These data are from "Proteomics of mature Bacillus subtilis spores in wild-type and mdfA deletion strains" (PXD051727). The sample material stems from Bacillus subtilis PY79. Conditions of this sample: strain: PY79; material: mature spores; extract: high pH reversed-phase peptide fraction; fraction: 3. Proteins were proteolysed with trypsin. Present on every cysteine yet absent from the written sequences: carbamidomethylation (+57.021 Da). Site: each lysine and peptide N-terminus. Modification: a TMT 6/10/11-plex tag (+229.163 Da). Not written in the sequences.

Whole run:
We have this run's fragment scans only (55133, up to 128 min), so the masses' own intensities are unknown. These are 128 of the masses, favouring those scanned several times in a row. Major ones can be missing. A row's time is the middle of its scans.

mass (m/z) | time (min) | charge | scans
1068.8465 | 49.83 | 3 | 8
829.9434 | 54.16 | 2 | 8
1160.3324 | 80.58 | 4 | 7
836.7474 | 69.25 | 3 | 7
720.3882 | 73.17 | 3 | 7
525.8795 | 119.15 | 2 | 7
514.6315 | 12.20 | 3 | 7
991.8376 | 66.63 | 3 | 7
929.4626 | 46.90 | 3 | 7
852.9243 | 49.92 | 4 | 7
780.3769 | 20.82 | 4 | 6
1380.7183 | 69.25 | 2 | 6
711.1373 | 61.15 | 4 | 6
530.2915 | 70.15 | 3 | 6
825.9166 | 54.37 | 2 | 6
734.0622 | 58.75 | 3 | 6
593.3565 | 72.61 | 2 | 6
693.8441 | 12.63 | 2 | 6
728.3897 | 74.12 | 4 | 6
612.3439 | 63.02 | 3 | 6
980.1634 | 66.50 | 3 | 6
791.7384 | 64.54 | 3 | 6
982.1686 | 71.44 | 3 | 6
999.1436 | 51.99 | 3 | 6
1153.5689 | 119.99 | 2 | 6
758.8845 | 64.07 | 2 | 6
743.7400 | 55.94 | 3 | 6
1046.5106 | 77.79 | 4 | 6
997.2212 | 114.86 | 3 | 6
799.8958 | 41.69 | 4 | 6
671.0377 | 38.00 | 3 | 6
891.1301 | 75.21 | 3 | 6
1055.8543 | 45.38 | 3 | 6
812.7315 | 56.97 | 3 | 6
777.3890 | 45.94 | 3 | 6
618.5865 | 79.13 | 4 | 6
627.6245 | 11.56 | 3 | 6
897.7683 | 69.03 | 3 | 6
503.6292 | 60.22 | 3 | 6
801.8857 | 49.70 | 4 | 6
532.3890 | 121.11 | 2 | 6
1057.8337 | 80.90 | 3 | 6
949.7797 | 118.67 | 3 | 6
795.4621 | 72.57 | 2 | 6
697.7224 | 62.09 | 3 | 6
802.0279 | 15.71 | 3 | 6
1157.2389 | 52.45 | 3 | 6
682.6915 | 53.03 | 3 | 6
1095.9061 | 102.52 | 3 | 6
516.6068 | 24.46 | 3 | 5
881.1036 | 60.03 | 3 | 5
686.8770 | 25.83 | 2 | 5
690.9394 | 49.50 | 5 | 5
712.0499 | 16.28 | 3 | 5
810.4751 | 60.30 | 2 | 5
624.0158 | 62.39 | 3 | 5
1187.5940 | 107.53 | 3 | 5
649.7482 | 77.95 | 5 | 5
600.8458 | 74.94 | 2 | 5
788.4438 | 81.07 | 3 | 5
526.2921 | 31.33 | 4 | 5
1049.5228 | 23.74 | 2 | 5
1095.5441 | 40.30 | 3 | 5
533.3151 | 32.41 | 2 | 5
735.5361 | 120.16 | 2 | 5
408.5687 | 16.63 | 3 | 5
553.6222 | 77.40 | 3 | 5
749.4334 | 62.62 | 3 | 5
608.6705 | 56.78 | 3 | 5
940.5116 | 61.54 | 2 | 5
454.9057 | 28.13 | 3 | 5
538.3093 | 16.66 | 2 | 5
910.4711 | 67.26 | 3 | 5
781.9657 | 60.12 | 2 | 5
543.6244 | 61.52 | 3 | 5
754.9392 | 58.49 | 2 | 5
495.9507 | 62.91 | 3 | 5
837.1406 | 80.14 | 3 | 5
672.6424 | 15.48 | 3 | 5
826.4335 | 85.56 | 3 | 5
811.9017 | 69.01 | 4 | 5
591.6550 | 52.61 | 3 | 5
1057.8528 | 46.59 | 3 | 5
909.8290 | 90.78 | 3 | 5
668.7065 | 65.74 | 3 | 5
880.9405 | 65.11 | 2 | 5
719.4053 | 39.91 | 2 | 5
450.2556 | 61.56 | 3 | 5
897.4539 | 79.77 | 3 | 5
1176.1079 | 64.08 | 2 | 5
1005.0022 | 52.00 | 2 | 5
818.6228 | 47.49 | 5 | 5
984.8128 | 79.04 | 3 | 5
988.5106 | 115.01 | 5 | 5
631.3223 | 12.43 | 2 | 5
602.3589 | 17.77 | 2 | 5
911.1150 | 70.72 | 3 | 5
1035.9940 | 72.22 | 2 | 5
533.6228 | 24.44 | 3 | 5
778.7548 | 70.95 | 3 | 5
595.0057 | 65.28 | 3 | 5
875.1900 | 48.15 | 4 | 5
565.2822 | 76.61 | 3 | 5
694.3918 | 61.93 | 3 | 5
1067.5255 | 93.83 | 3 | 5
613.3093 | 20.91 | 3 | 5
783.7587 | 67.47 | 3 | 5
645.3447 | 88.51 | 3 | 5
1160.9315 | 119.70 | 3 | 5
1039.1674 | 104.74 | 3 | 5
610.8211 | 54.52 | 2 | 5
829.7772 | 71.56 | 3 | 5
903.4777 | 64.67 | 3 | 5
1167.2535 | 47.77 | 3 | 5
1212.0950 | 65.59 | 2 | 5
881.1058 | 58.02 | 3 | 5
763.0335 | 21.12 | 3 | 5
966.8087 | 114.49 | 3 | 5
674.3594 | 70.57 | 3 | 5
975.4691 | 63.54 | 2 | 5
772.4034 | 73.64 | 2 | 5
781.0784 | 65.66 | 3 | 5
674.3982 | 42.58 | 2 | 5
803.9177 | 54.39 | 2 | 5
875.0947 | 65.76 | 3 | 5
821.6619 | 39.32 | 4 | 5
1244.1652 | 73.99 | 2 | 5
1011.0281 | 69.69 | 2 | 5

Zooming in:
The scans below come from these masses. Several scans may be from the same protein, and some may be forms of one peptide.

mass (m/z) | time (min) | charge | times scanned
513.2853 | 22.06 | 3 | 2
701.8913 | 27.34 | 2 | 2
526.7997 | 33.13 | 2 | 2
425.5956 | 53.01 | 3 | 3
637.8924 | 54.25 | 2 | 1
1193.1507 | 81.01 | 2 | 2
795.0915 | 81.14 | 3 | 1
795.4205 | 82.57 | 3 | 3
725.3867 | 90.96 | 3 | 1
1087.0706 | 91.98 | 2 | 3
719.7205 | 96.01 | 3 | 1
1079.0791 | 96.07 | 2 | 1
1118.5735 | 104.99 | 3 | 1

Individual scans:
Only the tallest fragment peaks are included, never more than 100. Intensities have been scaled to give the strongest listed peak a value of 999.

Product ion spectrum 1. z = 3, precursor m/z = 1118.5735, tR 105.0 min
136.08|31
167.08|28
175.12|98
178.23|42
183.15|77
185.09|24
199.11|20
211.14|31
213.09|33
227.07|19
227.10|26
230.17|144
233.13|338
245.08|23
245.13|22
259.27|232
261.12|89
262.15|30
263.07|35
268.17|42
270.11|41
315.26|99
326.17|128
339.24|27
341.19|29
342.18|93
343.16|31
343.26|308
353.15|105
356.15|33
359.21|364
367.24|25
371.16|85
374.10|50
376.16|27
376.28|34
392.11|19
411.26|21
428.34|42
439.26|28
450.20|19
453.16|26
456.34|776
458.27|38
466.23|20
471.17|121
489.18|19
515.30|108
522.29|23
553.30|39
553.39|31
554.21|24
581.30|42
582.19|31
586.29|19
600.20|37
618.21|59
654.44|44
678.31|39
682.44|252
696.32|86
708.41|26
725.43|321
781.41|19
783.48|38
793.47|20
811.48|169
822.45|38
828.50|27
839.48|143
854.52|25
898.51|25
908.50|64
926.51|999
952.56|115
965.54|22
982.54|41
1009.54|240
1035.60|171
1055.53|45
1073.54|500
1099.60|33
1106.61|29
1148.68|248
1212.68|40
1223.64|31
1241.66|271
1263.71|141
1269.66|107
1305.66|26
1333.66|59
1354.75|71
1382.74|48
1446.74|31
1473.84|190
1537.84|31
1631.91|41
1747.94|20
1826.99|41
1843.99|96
Ion assignments: y1 = 175.12, y2 = 262.15, y3 = 359.21, y4 = 458.27, y5 = 515.30, y7 = 725.43, y8 = 839.48, y9 = 952.56, y10 = 1099.60, y11 = 1212.68, y14 = 1537.84, b1 = 343.26, b2 = 456.34, b3 = 553.39, b4 = 682.44, b5 = 811.48, b6 = 926.51, b7 = 1073.54, b9 = 1333.66, b10 = 1446.74, y2-NH3 = 245.13, y3-H2O = 341.19, y3-NH3 = 342.18, y7-NH3 = 708.41, y8-NH3 = 822.45, y10-CH4SO = 1035.60, y11-CH4SO = 1148.68, y12-CH4SO = 1263.71, y14-CH4SO = 1473.84, y16-CH4SO = 1631.91, y18-CH4SO = 1843.99, b5-H2O = 793.47, b6-H2O = 908.50, b7-CH4SO = 1009.54, b7-H2O = 1055.53, b9-CH4SO = 1269.66, b10-CH4SO = 1382.74, a1 = 315.26, a2 = 428.34, a4 = 654.44, a5 = 783.48, a6 = 898.51, a9 = 1305.66, internal-PS-H2O = 167.08, internal-LP-CO = 183.15, internal-PS = 185.09, internal-TP = 199.11, internal-LP = 211.14, internal-PD = 213.09, internal-ED-H2O = 227.07, internal-PE = 227.10, internal-PY-CO = 233.13, internal-ED = 245.08, internal-PY = 261.12, internal-DM(+15.99) = 263.07, internal-PLG = 268.17, internal-PDG = 270.11, internal-LPD = 326.17, internal-PEE = 356.15, internal-PLGV = 367.24, internal-PDGT = 371.16, internal-EDM(+15.99)-H2O = 374.10, internal-DIM(+15.99) = 376.16, internal-EDM(+15.99) = 392.11, internal-PIDI = 439.26, internal-PEED = 471.17, internal-PDGTPI = 581.30, internal-PIDIM(+15.99) = 586.29, internal-PEEDM(+15.99) = 618.21, immonium Y = 136.08, intact tag = 230.17
ID: ILPEEDM(+15.99)PYLPDGTPIDIM(+15.99)LNPLGVPSR (99%)

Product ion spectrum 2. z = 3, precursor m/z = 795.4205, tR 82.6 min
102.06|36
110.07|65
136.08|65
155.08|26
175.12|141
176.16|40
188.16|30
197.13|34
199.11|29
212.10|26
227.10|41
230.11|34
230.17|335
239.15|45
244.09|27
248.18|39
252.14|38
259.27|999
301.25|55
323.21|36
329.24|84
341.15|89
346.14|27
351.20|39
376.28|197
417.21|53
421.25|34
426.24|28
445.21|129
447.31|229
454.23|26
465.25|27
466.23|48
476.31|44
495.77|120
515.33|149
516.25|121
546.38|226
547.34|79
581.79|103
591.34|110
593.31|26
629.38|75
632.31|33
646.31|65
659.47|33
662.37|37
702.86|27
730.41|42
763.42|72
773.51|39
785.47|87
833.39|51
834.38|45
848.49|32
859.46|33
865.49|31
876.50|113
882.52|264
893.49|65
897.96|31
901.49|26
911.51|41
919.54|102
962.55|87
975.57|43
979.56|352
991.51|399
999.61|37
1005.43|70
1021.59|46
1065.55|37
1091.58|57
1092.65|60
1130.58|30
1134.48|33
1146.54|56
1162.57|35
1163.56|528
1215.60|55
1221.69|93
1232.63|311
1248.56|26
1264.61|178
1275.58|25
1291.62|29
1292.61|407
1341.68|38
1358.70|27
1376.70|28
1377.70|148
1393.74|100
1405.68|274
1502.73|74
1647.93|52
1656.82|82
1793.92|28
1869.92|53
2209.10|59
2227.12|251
Ion assignments: y1 = 175.12, y4 = 515.33, y5 = 629.38, y7 = 785.47, y8 = 882.52, y9 = 979.56, y10 = 1092.65, y11 = 1221.69, y13 = 1393.74, y16 = 1793.92, b1 = 329.24, b2 = 476.31, b3 = 591.34, b6 = 991.51, b8 = 1163.56, b9 = 1292.61, b10 = 1405.68, b11 = 1502.73, b13 = 1656.82, b15 = 1869.92, y8-NH3 = 865.49, y9-NH3 = 962.55, b4-NH3 = 730.41, b5-NH3 = 859.46, b7-NH3^2 = 516.25, b8-NH3 = 1146.54, b9-NH3 = 1275.58, a1 = 301.25, a9 = 1264.61, internal-PG = 155.08, internal-PPG = 252.14, internal-PPGV = 351.20, internal-PPGVN = 465.25, internal-PPGVNQ = 593.31, immonium E = 102.06, intact tag = 230.17
ID: VFN(+0.98)REDGDELPPGVNQLVR (99%)

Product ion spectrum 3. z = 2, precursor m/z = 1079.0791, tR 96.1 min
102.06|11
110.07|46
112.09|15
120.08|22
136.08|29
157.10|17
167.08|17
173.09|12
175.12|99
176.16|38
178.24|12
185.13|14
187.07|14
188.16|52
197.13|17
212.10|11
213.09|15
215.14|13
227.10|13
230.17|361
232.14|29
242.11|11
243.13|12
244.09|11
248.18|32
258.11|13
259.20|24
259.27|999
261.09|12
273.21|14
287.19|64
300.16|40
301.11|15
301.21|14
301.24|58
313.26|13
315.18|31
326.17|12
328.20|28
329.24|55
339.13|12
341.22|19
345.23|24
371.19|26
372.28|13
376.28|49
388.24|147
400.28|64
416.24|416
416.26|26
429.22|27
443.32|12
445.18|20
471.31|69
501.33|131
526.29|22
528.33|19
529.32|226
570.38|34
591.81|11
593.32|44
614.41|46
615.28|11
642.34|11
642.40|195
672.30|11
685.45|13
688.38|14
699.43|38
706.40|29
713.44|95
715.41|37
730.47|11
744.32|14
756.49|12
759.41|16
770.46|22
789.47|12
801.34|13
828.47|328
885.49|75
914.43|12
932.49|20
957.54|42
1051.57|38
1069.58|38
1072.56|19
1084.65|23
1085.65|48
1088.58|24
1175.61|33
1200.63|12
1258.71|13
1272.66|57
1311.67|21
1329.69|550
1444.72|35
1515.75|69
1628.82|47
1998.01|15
Ion assignments: y1 = 175.12, y2 = 232.14, y3 = 345.23, y4 = 416.26, y7 = 715.41, y9 = 957.54, y10 = 1088.58, y11 = 1175.61, y12 = 1272.66, y13 = 1329.69, y14 = 1444.72, y15 = 1515.75, b1 = 287.19, b2 = 416.24, b3 = 529.32, b4 = 642.40, b5 = 713.44, b6 = 828.47, b7 = 885.49, b9 = 1069.58, b10 = 1200.63, y3-NH3 = 328.20, y13-H2O = 1311.67, b9-H2O = 1051.57, a1 = 259.20, a2 = 388.24, a3 = 501.33, a4 = 614.41, a5 = 685.45, internal-LA = 185.13, internal-AD = 187.07, internal-EI-CO = 215.14, internal-GPS = 242.11, internal-EI = 243.13, internal-ADG = 244.09, internal-ME = 261.09, internal-LAD = 300.16, internal-GELA = 371.19, internal-PSME = 445.18, internal-PSMELG = 615.28, immonium E = 102.06, immonium R-NH3 = 112.09, intact tag = 230.17
ID: GEILADGPSMELGELALGR (99%)

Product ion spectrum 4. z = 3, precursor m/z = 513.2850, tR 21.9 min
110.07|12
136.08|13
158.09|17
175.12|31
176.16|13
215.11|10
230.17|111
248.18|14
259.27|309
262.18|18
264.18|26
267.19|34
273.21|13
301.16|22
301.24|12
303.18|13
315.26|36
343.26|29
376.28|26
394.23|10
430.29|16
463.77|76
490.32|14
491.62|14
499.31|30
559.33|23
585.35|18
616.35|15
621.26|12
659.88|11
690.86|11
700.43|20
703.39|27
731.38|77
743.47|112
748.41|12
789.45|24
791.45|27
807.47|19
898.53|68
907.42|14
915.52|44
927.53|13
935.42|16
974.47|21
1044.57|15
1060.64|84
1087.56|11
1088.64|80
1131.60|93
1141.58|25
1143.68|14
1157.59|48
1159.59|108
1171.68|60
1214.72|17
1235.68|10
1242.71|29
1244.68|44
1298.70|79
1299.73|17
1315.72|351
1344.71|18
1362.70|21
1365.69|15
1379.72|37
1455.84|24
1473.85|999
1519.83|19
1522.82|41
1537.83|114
Ion assignments: y1 = 175.12, y3 = 303.18, y5 = 807.47, b1 = 343.26, b2 = 430.29, b3 = 559.33, b4 = 616.35, b5 = 731.38, b6 = 1088.64, b7 = 1235.68, y1-NH3 = 158.09, y2-NH3 = 215.11, y5-CH4SO = 743.47, y7-CH4SO = 915.52, y8-CH4SO = 1044.57, y9-CH4SO = 1131.60, b7-CH4SO = 1171.68, b8-CH4SO = 1242.71, b9-CH4SO = 1299.73, a1 = 315.26, a5 = 703.39, a6 = 1060.64, intact tag = 230.17
ID: ISEGDKM(+15.99)AGR (90%)

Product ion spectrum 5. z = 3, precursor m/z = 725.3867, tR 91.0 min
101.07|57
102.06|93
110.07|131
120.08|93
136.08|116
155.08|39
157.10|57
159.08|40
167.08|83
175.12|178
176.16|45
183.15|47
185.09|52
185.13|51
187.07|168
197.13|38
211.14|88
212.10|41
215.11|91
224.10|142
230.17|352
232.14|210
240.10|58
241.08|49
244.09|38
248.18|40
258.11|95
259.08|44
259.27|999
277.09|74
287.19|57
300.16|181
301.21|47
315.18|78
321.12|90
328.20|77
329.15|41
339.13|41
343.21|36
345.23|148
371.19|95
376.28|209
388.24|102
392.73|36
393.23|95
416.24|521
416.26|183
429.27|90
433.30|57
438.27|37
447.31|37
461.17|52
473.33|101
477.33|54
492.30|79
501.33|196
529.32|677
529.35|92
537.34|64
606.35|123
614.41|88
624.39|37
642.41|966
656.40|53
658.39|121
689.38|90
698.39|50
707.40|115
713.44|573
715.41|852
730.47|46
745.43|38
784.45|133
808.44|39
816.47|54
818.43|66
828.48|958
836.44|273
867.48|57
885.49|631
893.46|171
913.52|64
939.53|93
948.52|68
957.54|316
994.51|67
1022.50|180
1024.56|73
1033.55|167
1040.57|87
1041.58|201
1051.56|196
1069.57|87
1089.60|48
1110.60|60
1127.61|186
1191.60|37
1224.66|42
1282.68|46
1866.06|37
Ion assignments: y1 = 175.12, y2 = 232.14, y3 = 345.23, y4 = 416.26, y6 = 658.39, y7 = 715.41, y9 = 957.54, y11 = 1191.60, b1 = 287.19, b2 = 416.24, b3 = 529.32, b4 = 642.41, b5 = 713.44, b7 = 885.49, b9 = 1069.57, y2-NH3 = 215.11, y3-NH3 = 328.20, y7-NH3 = 698.39, y9-H2O = 939.53, y10-CH4SO = 1040.57, y11-CH4SO = 1127.61, y12-CH4SO = 1224.66, b4-H2O = 624.39, b7-H2O = 867.48, b9-H2O = 1051.56, a2 = 388.24, a3 = 501.33, a4 = 614.41, a9 = 1041.58, internal-GP = 155.08, internal-PS-CO = 157.10, internal-AD-CO = 159.08, internal-PS-H2O = 167.08, internal-PS = 185.09, internal-LA = 185.13, internal-AD = 187.07, internal-ADG = 244.09, internal-M(+15.99)E-H2O = 259.08, internal-M(+15.99)E = 277.09, internal-LAD = 300.16, internal-GELA = 371.19, internal-PSM(+15.99)E = 461.17, immonium E = 102.06, intact tag = 230.17
ID: GEILADGPSM(+15.99)ELGELALGR at M+1 (99%)

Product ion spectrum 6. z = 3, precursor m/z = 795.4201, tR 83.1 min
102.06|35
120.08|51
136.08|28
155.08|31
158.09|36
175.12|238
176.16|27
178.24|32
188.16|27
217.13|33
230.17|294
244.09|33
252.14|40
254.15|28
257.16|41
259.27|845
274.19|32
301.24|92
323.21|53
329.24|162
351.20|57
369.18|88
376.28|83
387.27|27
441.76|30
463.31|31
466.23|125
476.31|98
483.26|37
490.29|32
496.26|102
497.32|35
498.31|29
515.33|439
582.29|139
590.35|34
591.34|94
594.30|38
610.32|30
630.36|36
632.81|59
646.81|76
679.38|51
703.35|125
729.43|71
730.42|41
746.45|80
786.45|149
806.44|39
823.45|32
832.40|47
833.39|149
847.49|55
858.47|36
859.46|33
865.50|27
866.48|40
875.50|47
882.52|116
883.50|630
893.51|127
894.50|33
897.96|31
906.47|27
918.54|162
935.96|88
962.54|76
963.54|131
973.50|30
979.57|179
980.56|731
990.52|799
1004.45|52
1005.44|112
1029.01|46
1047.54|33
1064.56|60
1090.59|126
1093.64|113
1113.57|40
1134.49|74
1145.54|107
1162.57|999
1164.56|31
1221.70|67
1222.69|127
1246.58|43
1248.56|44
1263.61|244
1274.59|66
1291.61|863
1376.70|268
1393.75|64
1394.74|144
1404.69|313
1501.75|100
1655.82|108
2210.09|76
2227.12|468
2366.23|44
Same precursor as scan 2. A modification may sit on another residue here, which would move the fragments between the two sites. Shared peaks include that scan's b1, b2, y1 and y4.
Ion assignments: y1 = 175.12, y2 = 274.19, y3 = 387.27, y4 = 515.33, y5 = 630.36, y6 = 729.43, y7 = 786.45, y8 = 883.50, y9 = 980.56, y10 = 1093.64, y11 = 1222.69, y13 = 1394.74, y16^2 = 897.96, b1 = 329.24, b2 = 476.31, b3 = 590.35, b4 = 746.45, b5 = 875.50, b6 = 990.52, b7 = 1047.54, b8 = 1162.57, b9 = 1291.61, b10 = 1404.69, b11 = 1501.75, b13 = 1655.82, y1-NH3 = 158.09, y2-NH3 = 257.16, y4-H2O = 497.32, y4-NH3 = 498.31, y8-NH3 = 866.48, y9-NH3 = 963.54, b5-NH3 = 858.47, b6-NH3 = 973.50, b8-NH3 = 1145.54, b9-NH3 = 1274.59, a1 = 301.24, a9 = 1263.61, a10 = 1376.70, internal-PG = 155.08, internal-N(+0.98)Q = 244.09, internal-PPG = 252.14, internal-PGV = 254.15, internal-PPGV = 351.20, internal-PGVN(+0.98) = 369.18, internal-PPGVN(+0.98) = 466.23, internal-PGVN(+0.98)QL = 610.32, immonium E = 102.06, immonium F = 120.08, intact tag = 230.17
ID: VFNREDGDELPPGVN(+0.98)QLVR (99%)

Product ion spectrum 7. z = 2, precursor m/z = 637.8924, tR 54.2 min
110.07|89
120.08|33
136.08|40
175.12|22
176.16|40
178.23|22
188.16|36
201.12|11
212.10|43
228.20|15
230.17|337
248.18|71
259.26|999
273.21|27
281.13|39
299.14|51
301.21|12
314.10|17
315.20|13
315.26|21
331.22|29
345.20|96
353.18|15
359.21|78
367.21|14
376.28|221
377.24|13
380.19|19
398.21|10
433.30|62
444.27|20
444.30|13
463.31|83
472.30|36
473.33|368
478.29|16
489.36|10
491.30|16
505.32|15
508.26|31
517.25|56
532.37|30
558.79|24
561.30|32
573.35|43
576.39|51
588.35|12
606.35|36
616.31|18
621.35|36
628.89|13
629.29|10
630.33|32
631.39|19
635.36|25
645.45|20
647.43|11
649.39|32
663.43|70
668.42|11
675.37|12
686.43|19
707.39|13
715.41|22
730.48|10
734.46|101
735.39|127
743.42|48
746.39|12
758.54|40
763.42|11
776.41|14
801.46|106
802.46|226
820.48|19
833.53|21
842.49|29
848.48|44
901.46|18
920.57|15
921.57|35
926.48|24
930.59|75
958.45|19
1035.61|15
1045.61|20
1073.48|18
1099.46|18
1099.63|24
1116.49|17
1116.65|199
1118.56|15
Ion assignments: y1 = 376.28, y2 = 433.30, y3 = 532.37, y4 = 645.45, y5 = 758.54, y7 = 930.59, b1 = 345.20, b3 = 517.25, b4 = 630.33, b5 = 743.42, b6 = 842.49, precursor-H2O^2 = 628.89, intact tag = 230.17
ID: DGDLLVGK (90%)

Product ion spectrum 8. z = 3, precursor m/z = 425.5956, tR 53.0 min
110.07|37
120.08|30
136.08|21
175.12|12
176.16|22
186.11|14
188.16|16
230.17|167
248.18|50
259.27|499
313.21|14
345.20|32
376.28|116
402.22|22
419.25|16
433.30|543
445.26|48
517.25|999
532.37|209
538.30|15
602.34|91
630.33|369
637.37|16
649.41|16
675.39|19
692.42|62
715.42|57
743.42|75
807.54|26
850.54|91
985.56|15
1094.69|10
Same neutral mass as scan 7, in a different charge state. The peaks in common include that scan's b1, b3, b4, b5, y1, y2 and y3.
Ion assignments: y1 = 376.28, y2 = 433.30, y3 = 532.37, b1 = 345.20, b2 = 402.22, b3 = 517.25, b4 = 630.33, b5 = 743.42, a4 = 602.34, a5 = 715.42, intact tag = 230.17
ID: DGDLLVGK (99%)

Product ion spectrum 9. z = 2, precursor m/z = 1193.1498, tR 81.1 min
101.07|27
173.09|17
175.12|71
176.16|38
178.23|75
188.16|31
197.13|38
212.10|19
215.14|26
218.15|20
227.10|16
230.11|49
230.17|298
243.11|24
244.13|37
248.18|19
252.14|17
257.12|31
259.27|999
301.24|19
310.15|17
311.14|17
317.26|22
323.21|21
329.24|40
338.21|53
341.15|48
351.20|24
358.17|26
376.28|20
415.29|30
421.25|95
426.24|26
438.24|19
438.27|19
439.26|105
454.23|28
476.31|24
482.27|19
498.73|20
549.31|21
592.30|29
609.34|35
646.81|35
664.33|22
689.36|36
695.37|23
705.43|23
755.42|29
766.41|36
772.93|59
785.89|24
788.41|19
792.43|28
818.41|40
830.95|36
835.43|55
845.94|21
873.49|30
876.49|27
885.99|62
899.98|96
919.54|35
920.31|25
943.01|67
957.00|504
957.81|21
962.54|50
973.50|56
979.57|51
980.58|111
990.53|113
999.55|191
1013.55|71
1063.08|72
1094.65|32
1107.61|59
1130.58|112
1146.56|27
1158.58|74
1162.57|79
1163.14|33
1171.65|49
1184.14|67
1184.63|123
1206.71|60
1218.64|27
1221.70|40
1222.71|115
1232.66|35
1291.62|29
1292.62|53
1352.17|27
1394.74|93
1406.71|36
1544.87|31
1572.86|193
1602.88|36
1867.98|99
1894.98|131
Ion assignments: y1 = 175.12, y9 = 979.57, y11 = 1221.70, b1 = 329.24, b2 = 476.31, b6 = 990.53, b8 = 1162.57, b9 = 1291.62, y9-NH3 = 962.54, b6-NH3 = 973.50, a1 = 301.24, immonium Q = 101.07, intact tag = 230.17, y9 13C = 980.58, y11 13C = 1222.71, b9 13C = 1292.62
ID: VFNREDGDELPPGVNQLVR at M+2 (60%)

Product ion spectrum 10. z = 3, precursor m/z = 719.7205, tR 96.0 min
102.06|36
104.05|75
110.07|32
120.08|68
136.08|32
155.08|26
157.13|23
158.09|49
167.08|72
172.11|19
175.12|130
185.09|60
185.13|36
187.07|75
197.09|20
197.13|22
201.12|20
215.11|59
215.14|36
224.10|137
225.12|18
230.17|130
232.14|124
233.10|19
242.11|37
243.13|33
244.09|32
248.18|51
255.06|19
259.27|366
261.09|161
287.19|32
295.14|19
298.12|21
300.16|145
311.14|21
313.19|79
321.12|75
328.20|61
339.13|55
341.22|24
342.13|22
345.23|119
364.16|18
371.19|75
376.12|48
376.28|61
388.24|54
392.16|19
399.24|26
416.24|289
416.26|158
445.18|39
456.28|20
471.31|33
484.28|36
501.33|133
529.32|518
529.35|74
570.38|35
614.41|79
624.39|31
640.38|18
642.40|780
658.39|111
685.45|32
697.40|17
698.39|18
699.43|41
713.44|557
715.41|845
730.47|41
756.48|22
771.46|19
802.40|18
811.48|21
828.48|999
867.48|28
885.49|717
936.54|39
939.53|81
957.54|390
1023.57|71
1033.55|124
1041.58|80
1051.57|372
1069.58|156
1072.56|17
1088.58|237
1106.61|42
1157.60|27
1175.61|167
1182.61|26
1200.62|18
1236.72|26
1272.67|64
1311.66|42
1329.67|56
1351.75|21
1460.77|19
Same neutral mass as scan 3, at another charge and at about the same time. The peaks in common include that scan's y2, y3, y4, y7, y9, y10, y11 and y12.
Ion assignments: y1 = 175.12, y2 = 232.14, y3 = 345.23, y4 = 416.26, y6 = 658.39, y7 = 715.41, y9 = 957.54, y10 = 1088.58, y11 = 1175.61, y12 = 1272.67, b1 = 287.19, b2 = 416.24, b3 = 529.32, b4 = 642.40, b5 = 713.44, b7 = 885.49, b9 = 1069.58, b10 = 1200.62, b11 = 1329.67, y1-NH3 = 158.09, y2-NH3 = 215.11, y3-NH3 = 328.20, y4-NH3 = 399.24, y6-H2O = 640.38, y7-H2O = 697.40, y7-NH3 = 698.39, y8-NH3 = 811.48, y9-H2O = 939.53, y11-H2O = 1157.60, b4-H2O = 624.39, b7-H2O = 867.48, b9-H2O = 1051.57, b10-H2O = 1182.61, b11-H2O = 1311.66, a2 = 388.24, a3 = 501.33, a4 = 614.41, a5 = 685.45, a9 = 1041.58, internal-GP = 155.08, internal-LA-CO = 157.13, internal-PS-H2O = 167.08, internal-PS = 185.09, internal-LA = 185.13, internal-AD = 187.07, internal-EI-CO = 215.14, internal-GPS-H2O = 224.10, internal-EI-H2O = 225.12, internal-ME-CO = 233.10, internal-GPS = 242.11, internal-EI = 243.13, internal-ADG = 244.09, internal-ME = 261.09, internal-LAD = 300.16, internal-GELA = 371.19, internal-PSME = 445.18, immonium E = 102.06, immonium M = 104.05, intact tag = 230.17
ID: GEILADGPSMELGELALGR (99%)

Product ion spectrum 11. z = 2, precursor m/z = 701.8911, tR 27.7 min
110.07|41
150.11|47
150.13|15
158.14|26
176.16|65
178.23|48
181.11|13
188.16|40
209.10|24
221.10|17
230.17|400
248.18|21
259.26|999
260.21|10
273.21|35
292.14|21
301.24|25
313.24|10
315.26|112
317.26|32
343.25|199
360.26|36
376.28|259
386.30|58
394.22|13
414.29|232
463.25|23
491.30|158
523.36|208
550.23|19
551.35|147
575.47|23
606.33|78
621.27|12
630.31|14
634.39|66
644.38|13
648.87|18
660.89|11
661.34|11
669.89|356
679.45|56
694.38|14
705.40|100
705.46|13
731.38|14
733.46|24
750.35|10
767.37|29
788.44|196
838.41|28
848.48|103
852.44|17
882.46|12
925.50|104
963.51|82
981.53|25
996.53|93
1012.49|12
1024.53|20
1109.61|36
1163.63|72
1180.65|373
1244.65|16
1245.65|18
Ion assignments: y1 = 376.28, y2 = 491.30, y3 = 606.33, y4 = 705.40, y5 = 852.44, b1 = 343.25, b2 = 414.29, b3 = 551.35, y5-CH4SO = 788.44, y6-CH4SO = 925.50, y7-CH4SO = 996.53, b4-CH4SO = 634.39, b5-CH4SO = 733.46, b6-CH4SO = 848.48, b7-CH4SO = 963.51, a1 = 315.26, a2 = 386.30, a3 = 523.36, precursor-CH4SO^2 = 669.89, immonium H = 110.07, intact tag = 230.17
ID: LAHM(+15.99)VDDK (99%)

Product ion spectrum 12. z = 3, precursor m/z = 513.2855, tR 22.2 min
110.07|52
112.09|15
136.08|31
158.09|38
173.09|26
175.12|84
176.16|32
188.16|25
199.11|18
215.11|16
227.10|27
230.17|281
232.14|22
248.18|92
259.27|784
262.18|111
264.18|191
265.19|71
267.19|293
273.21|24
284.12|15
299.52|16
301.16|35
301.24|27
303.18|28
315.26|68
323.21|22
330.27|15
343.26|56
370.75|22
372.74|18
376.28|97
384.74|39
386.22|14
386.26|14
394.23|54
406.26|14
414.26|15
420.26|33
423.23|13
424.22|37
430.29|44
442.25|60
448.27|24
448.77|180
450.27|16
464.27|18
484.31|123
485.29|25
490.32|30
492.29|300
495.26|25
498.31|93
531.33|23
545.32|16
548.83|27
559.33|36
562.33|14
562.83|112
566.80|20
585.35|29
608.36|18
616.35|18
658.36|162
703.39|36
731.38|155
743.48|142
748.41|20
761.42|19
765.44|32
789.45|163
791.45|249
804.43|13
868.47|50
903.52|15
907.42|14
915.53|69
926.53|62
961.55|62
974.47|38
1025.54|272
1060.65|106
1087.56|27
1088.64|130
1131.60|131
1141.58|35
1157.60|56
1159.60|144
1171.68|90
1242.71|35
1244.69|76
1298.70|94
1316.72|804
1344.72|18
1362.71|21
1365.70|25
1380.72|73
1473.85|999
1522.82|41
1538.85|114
Same precursor as scan 4 and at about the same time. Shared peaks include that scan's b1, b2, b3, b4, b5, b6, y1 and y3.
Ion assignments: y1 = 175.12, y2 = 232.14, y3 = 303.18, b1 = 343.26, b2 = 430.29, b3 = 559.33, b4 = 616.35, b5 = 731.38, b6 = 1088.64, y1-NH3 = 158.09, y2-NH3 = 215.11, y4-CH4SO = 386.22, y5-CH4SO = 743.48, y9-CH4SO = 1131.60, b8-CH4SO = 1242.71, a1 = 315.26, a5 = 703.39, a6 = 1060.65, immonium R-NH3 = 112.09, intact tag = 230.17
ID: ISEGDKM(+15.99)AGR (90%)

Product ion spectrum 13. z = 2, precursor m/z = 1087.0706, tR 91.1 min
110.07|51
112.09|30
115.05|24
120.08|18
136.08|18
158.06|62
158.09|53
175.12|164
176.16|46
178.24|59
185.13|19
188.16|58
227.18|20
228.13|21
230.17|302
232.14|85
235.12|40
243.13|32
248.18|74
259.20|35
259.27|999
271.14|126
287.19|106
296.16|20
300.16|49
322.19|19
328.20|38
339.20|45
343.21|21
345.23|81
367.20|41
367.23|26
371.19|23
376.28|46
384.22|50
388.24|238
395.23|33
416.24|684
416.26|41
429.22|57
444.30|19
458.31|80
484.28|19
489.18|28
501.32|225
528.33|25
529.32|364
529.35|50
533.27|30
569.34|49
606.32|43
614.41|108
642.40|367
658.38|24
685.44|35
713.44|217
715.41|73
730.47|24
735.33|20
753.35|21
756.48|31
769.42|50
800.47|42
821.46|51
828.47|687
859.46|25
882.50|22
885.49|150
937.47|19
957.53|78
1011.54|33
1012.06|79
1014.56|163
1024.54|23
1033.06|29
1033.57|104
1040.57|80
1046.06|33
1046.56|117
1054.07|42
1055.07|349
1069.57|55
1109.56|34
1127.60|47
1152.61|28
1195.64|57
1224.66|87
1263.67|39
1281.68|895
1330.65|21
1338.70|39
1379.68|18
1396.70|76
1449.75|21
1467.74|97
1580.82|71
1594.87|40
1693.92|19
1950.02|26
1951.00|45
Compared with scan 3, the neutral mass is about 15.98 Da heavier. Recurring here: that scan's b7, b9, y1, y2, y3, y4, y7 and y9.
Ion assignments: y1 = 175.12, y2 = 232.14, y3 = 345.23, y4 = 416.26, y6 = 658.38, y7 = 715.41, y9 = 957.53, b1 = 287.19, b2 = 416.24, b3 = 529.32, b4 = 642.40, b5 = 713.44, b6 = 828.47, b7 = 885.49, b9 = 1069.57, y1-NH3 = 158.09, y3-NH3 = 328.20, y10-CH4SO = 1040.57, y11-CH4SO = 1127.60, y12-CH4SO = 1224.66, y13-CH4SO = 1281.68, y14-CH4SO = 1396.70, y15-CH4SO = 1467.74, y17-CH4SO = 1693.92, b10-CH4SO = 1152.61, a1 = 259.20, a2 = 388.24, a3 = 501.32, a4 = 614.41, a5 = 685.44, a6 = 800.47, precursor-CH4SO^2 = 1055.07, internal-LAD = 300.16, internal-GELA = 371.19, immonium R-NH3 = 112.09, intact tag = 230.17
ID: GEILADGPSM(+15.99)ELGELALGR (99%)

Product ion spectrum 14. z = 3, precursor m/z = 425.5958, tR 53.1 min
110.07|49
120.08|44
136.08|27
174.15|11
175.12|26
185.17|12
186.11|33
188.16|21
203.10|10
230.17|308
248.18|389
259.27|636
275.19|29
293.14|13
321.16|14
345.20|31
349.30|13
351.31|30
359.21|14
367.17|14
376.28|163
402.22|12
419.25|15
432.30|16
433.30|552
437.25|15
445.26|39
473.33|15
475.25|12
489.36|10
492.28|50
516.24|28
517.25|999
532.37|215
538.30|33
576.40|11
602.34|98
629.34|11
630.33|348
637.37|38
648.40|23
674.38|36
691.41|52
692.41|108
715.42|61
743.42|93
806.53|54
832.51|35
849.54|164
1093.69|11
The same precursor as scan 8 and at about the same time. Shared peaks include that scan's b1, b2, b3, b4, b5, y1, y2 and y3.
Ion assignments: y1 = 376.28, y2 = 433.30, y3 = 532.37, b1 = 345.20, b2 = 402.22, b3 = 517.25, b4 = 630.33, b5 = 743.42, a4 = 602.34, a5 = 715.42, intact tag = 230.17
ID: DGDLLVGK (99%)

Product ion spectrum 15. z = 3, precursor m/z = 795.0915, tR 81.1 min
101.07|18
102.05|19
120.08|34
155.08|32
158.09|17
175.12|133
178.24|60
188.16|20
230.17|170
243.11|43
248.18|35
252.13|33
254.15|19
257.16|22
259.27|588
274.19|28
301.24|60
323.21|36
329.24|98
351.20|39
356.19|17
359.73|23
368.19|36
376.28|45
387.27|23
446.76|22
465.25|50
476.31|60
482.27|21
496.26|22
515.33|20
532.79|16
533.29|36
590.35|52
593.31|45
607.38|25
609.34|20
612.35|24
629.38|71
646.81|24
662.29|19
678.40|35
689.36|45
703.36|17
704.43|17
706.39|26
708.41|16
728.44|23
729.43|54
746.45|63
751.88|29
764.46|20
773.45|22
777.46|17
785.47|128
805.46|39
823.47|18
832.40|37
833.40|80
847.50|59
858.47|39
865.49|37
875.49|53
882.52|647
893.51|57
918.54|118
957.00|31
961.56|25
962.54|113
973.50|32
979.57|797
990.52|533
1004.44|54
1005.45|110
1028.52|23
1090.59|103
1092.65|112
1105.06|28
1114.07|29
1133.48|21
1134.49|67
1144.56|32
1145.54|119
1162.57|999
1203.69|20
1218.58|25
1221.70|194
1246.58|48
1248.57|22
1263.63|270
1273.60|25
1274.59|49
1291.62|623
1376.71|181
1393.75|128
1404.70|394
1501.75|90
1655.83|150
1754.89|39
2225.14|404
Against scan 6, this peptide measures about 0.99 Da lighter. Recurring here: that scan's b9, b10, b11, b13, y1, y2, y3 and y4. Moved by the same mass: scan 6's y5 to 629.38, y6 to 728.44, y7 to 785.47, y8 to 882.52, y9 to 979.57.
Ion assignments: y1 = 175.12, y2 = 274.19, y3 = 387.27, y4 = 515.33, y5 = 629.38, y6 = 728.44, y7 = 785.47, y8 = 882.52, y9 = 979.57, y10 = 1092.65, y11 = 1221.70, y13 = 1393.75, b1 = 329.24, b2 = 476.31, b3 = 590.35, b4 = 746.45, b5 = 875.49, b6 = 990.52, b8 = 1162.57, b9 = 1291.62, b10 = 1404.70, b11 = 1501.75, b13 = 1655.83, b14 = 1754.89, y1-NH3 = 158.09, y2-NH3 = 257.16, y5-NH3 = 612.35, y8-NH3 = 865.49, y9-NH3 = 962.54, y11-H2O = 1203.69, b4-NH3 = 729.43, b5-NH3 = 858.47, b6-NH3 = 973.50, b8-H2O = 1144.56, b8-NH3 = 1145.54, b9-H2O = 1273.60, b9-NH3 = 1274.59, a1 = 301.24, a5 = 847.50, a9 = 1263.63, a10 = 1376.71, internal-PG = 155.08, internal-NQ = 243.11, internal-PPG = 252.13, internal-PGV = 254.15, internal-PPGV = 351.20, internal-NQL = 356.19, internal-PGVN = 368.19, internal-PPGVN = 465.25, internal-PPGVNQ = 593.31, internal-PGVNQL = 609.34, immonium Q = 101.07, immonium E = 102.05, immonium F = 120.08, intact tag = 230.17
ID: VFNREDGDELPPGVNQLVR (99%)

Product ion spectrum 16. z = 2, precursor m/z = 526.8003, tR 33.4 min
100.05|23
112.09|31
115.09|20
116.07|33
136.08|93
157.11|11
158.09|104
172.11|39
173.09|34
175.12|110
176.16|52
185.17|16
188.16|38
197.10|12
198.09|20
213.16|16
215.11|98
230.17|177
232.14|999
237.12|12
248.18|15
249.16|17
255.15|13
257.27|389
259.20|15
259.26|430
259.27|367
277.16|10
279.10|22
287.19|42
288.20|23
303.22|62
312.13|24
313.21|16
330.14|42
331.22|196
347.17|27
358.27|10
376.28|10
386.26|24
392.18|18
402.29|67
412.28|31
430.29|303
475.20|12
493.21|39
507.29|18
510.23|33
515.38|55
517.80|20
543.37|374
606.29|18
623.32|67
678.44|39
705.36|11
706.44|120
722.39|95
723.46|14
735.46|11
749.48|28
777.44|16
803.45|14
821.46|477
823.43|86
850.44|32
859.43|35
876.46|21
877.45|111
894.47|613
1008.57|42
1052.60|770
Ion assignments: y1 = 175.12, y2 = 232.14, y3 = 347.17, y4 = 510.23, y5 = 623.32, y6 = 722.39, b1 = 331.22, b2 = 430.29, b3 = 543.37, b4 = 706.44, b5 = 821.46, y1-H2O = 157.11, y1-NH3 = 158.09, y2-NH3 = 215.11, y3-NH3 = 330.14, y4-NH3 = 493.21, y5-NH3 = 606.29, y6-NH3 = 705.36, b2-H2O = 412.28, b5-H2O = 803.45, a1 = 303.22, a2 = 402.29, a3 = 515.38, a4 = 678.44, precursor-H2O^2 = 517.80, precursor = 1052.60, internal-VL-CO = 185.17, internal-VL = 213.16, internal-LY-CO = 249.16, internal-LY = 277.16, internal-YD = 279.10, internal-LYD = 392.18, immonium R-NH3 = 112.09, immonium Y = 136.08, intact tag = 230.17
ID: TVLYDGR (99%)

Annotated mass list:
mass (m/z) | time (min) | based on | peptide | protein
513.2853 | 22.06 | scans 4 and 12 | ISEGDKM(+15.99)AGR | rpoB
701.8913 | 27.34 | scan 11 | LAHM(+15.99)VDDK | rpoB
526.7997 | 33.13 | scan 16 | TVLYDGR | rpoB
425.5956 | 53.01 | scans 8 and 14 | DGDLLVGK | rpoB
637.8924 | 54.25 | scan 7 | DGDLLVGK | rpoB
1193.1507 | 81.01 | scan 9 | VFNREDGDELPPGVNQLVR at M+2 (uncertain) | rpoB, if the peptide is right
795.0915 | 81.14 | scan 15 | VFNREDGDELPPGVNQLVR | rpoB
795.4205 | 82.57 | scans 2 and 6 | VFNREDGDELPPGVN(+0.98)QLVR | rpoB
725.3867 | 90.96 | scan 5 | GEILADGPSM(+15.99)ELGELALGR at M+1 | rpoB
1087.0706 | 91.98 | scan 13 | GEILADGPSM(+15.99)ELGELALGR | rpoB
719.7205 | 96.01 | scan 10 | GEILADGPSMELGELALGR | rpoB
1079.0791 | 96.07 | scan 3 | GEILADGPSMELGELALGR | rpoB
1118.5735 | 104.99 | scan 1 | ILPEEDM(+15.99)PYLPDGTPIDIM(+15.99)LNPLGVPSR | rpoB

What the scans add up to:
- Scans 1, 2, 3, 4, 5, 6, 7, 8, 10, 11, 12, 13, 14, 15 and 16: 7 peptides of DNA-directed RNA polymerase subunit beta (rpoB, P37870). These scans cover residues 739-757, 838-845, 892-910, 919-928, 938-965, 1015-1021 and 1040-1047 of its 1193 residues. Scan 9 may belong here too.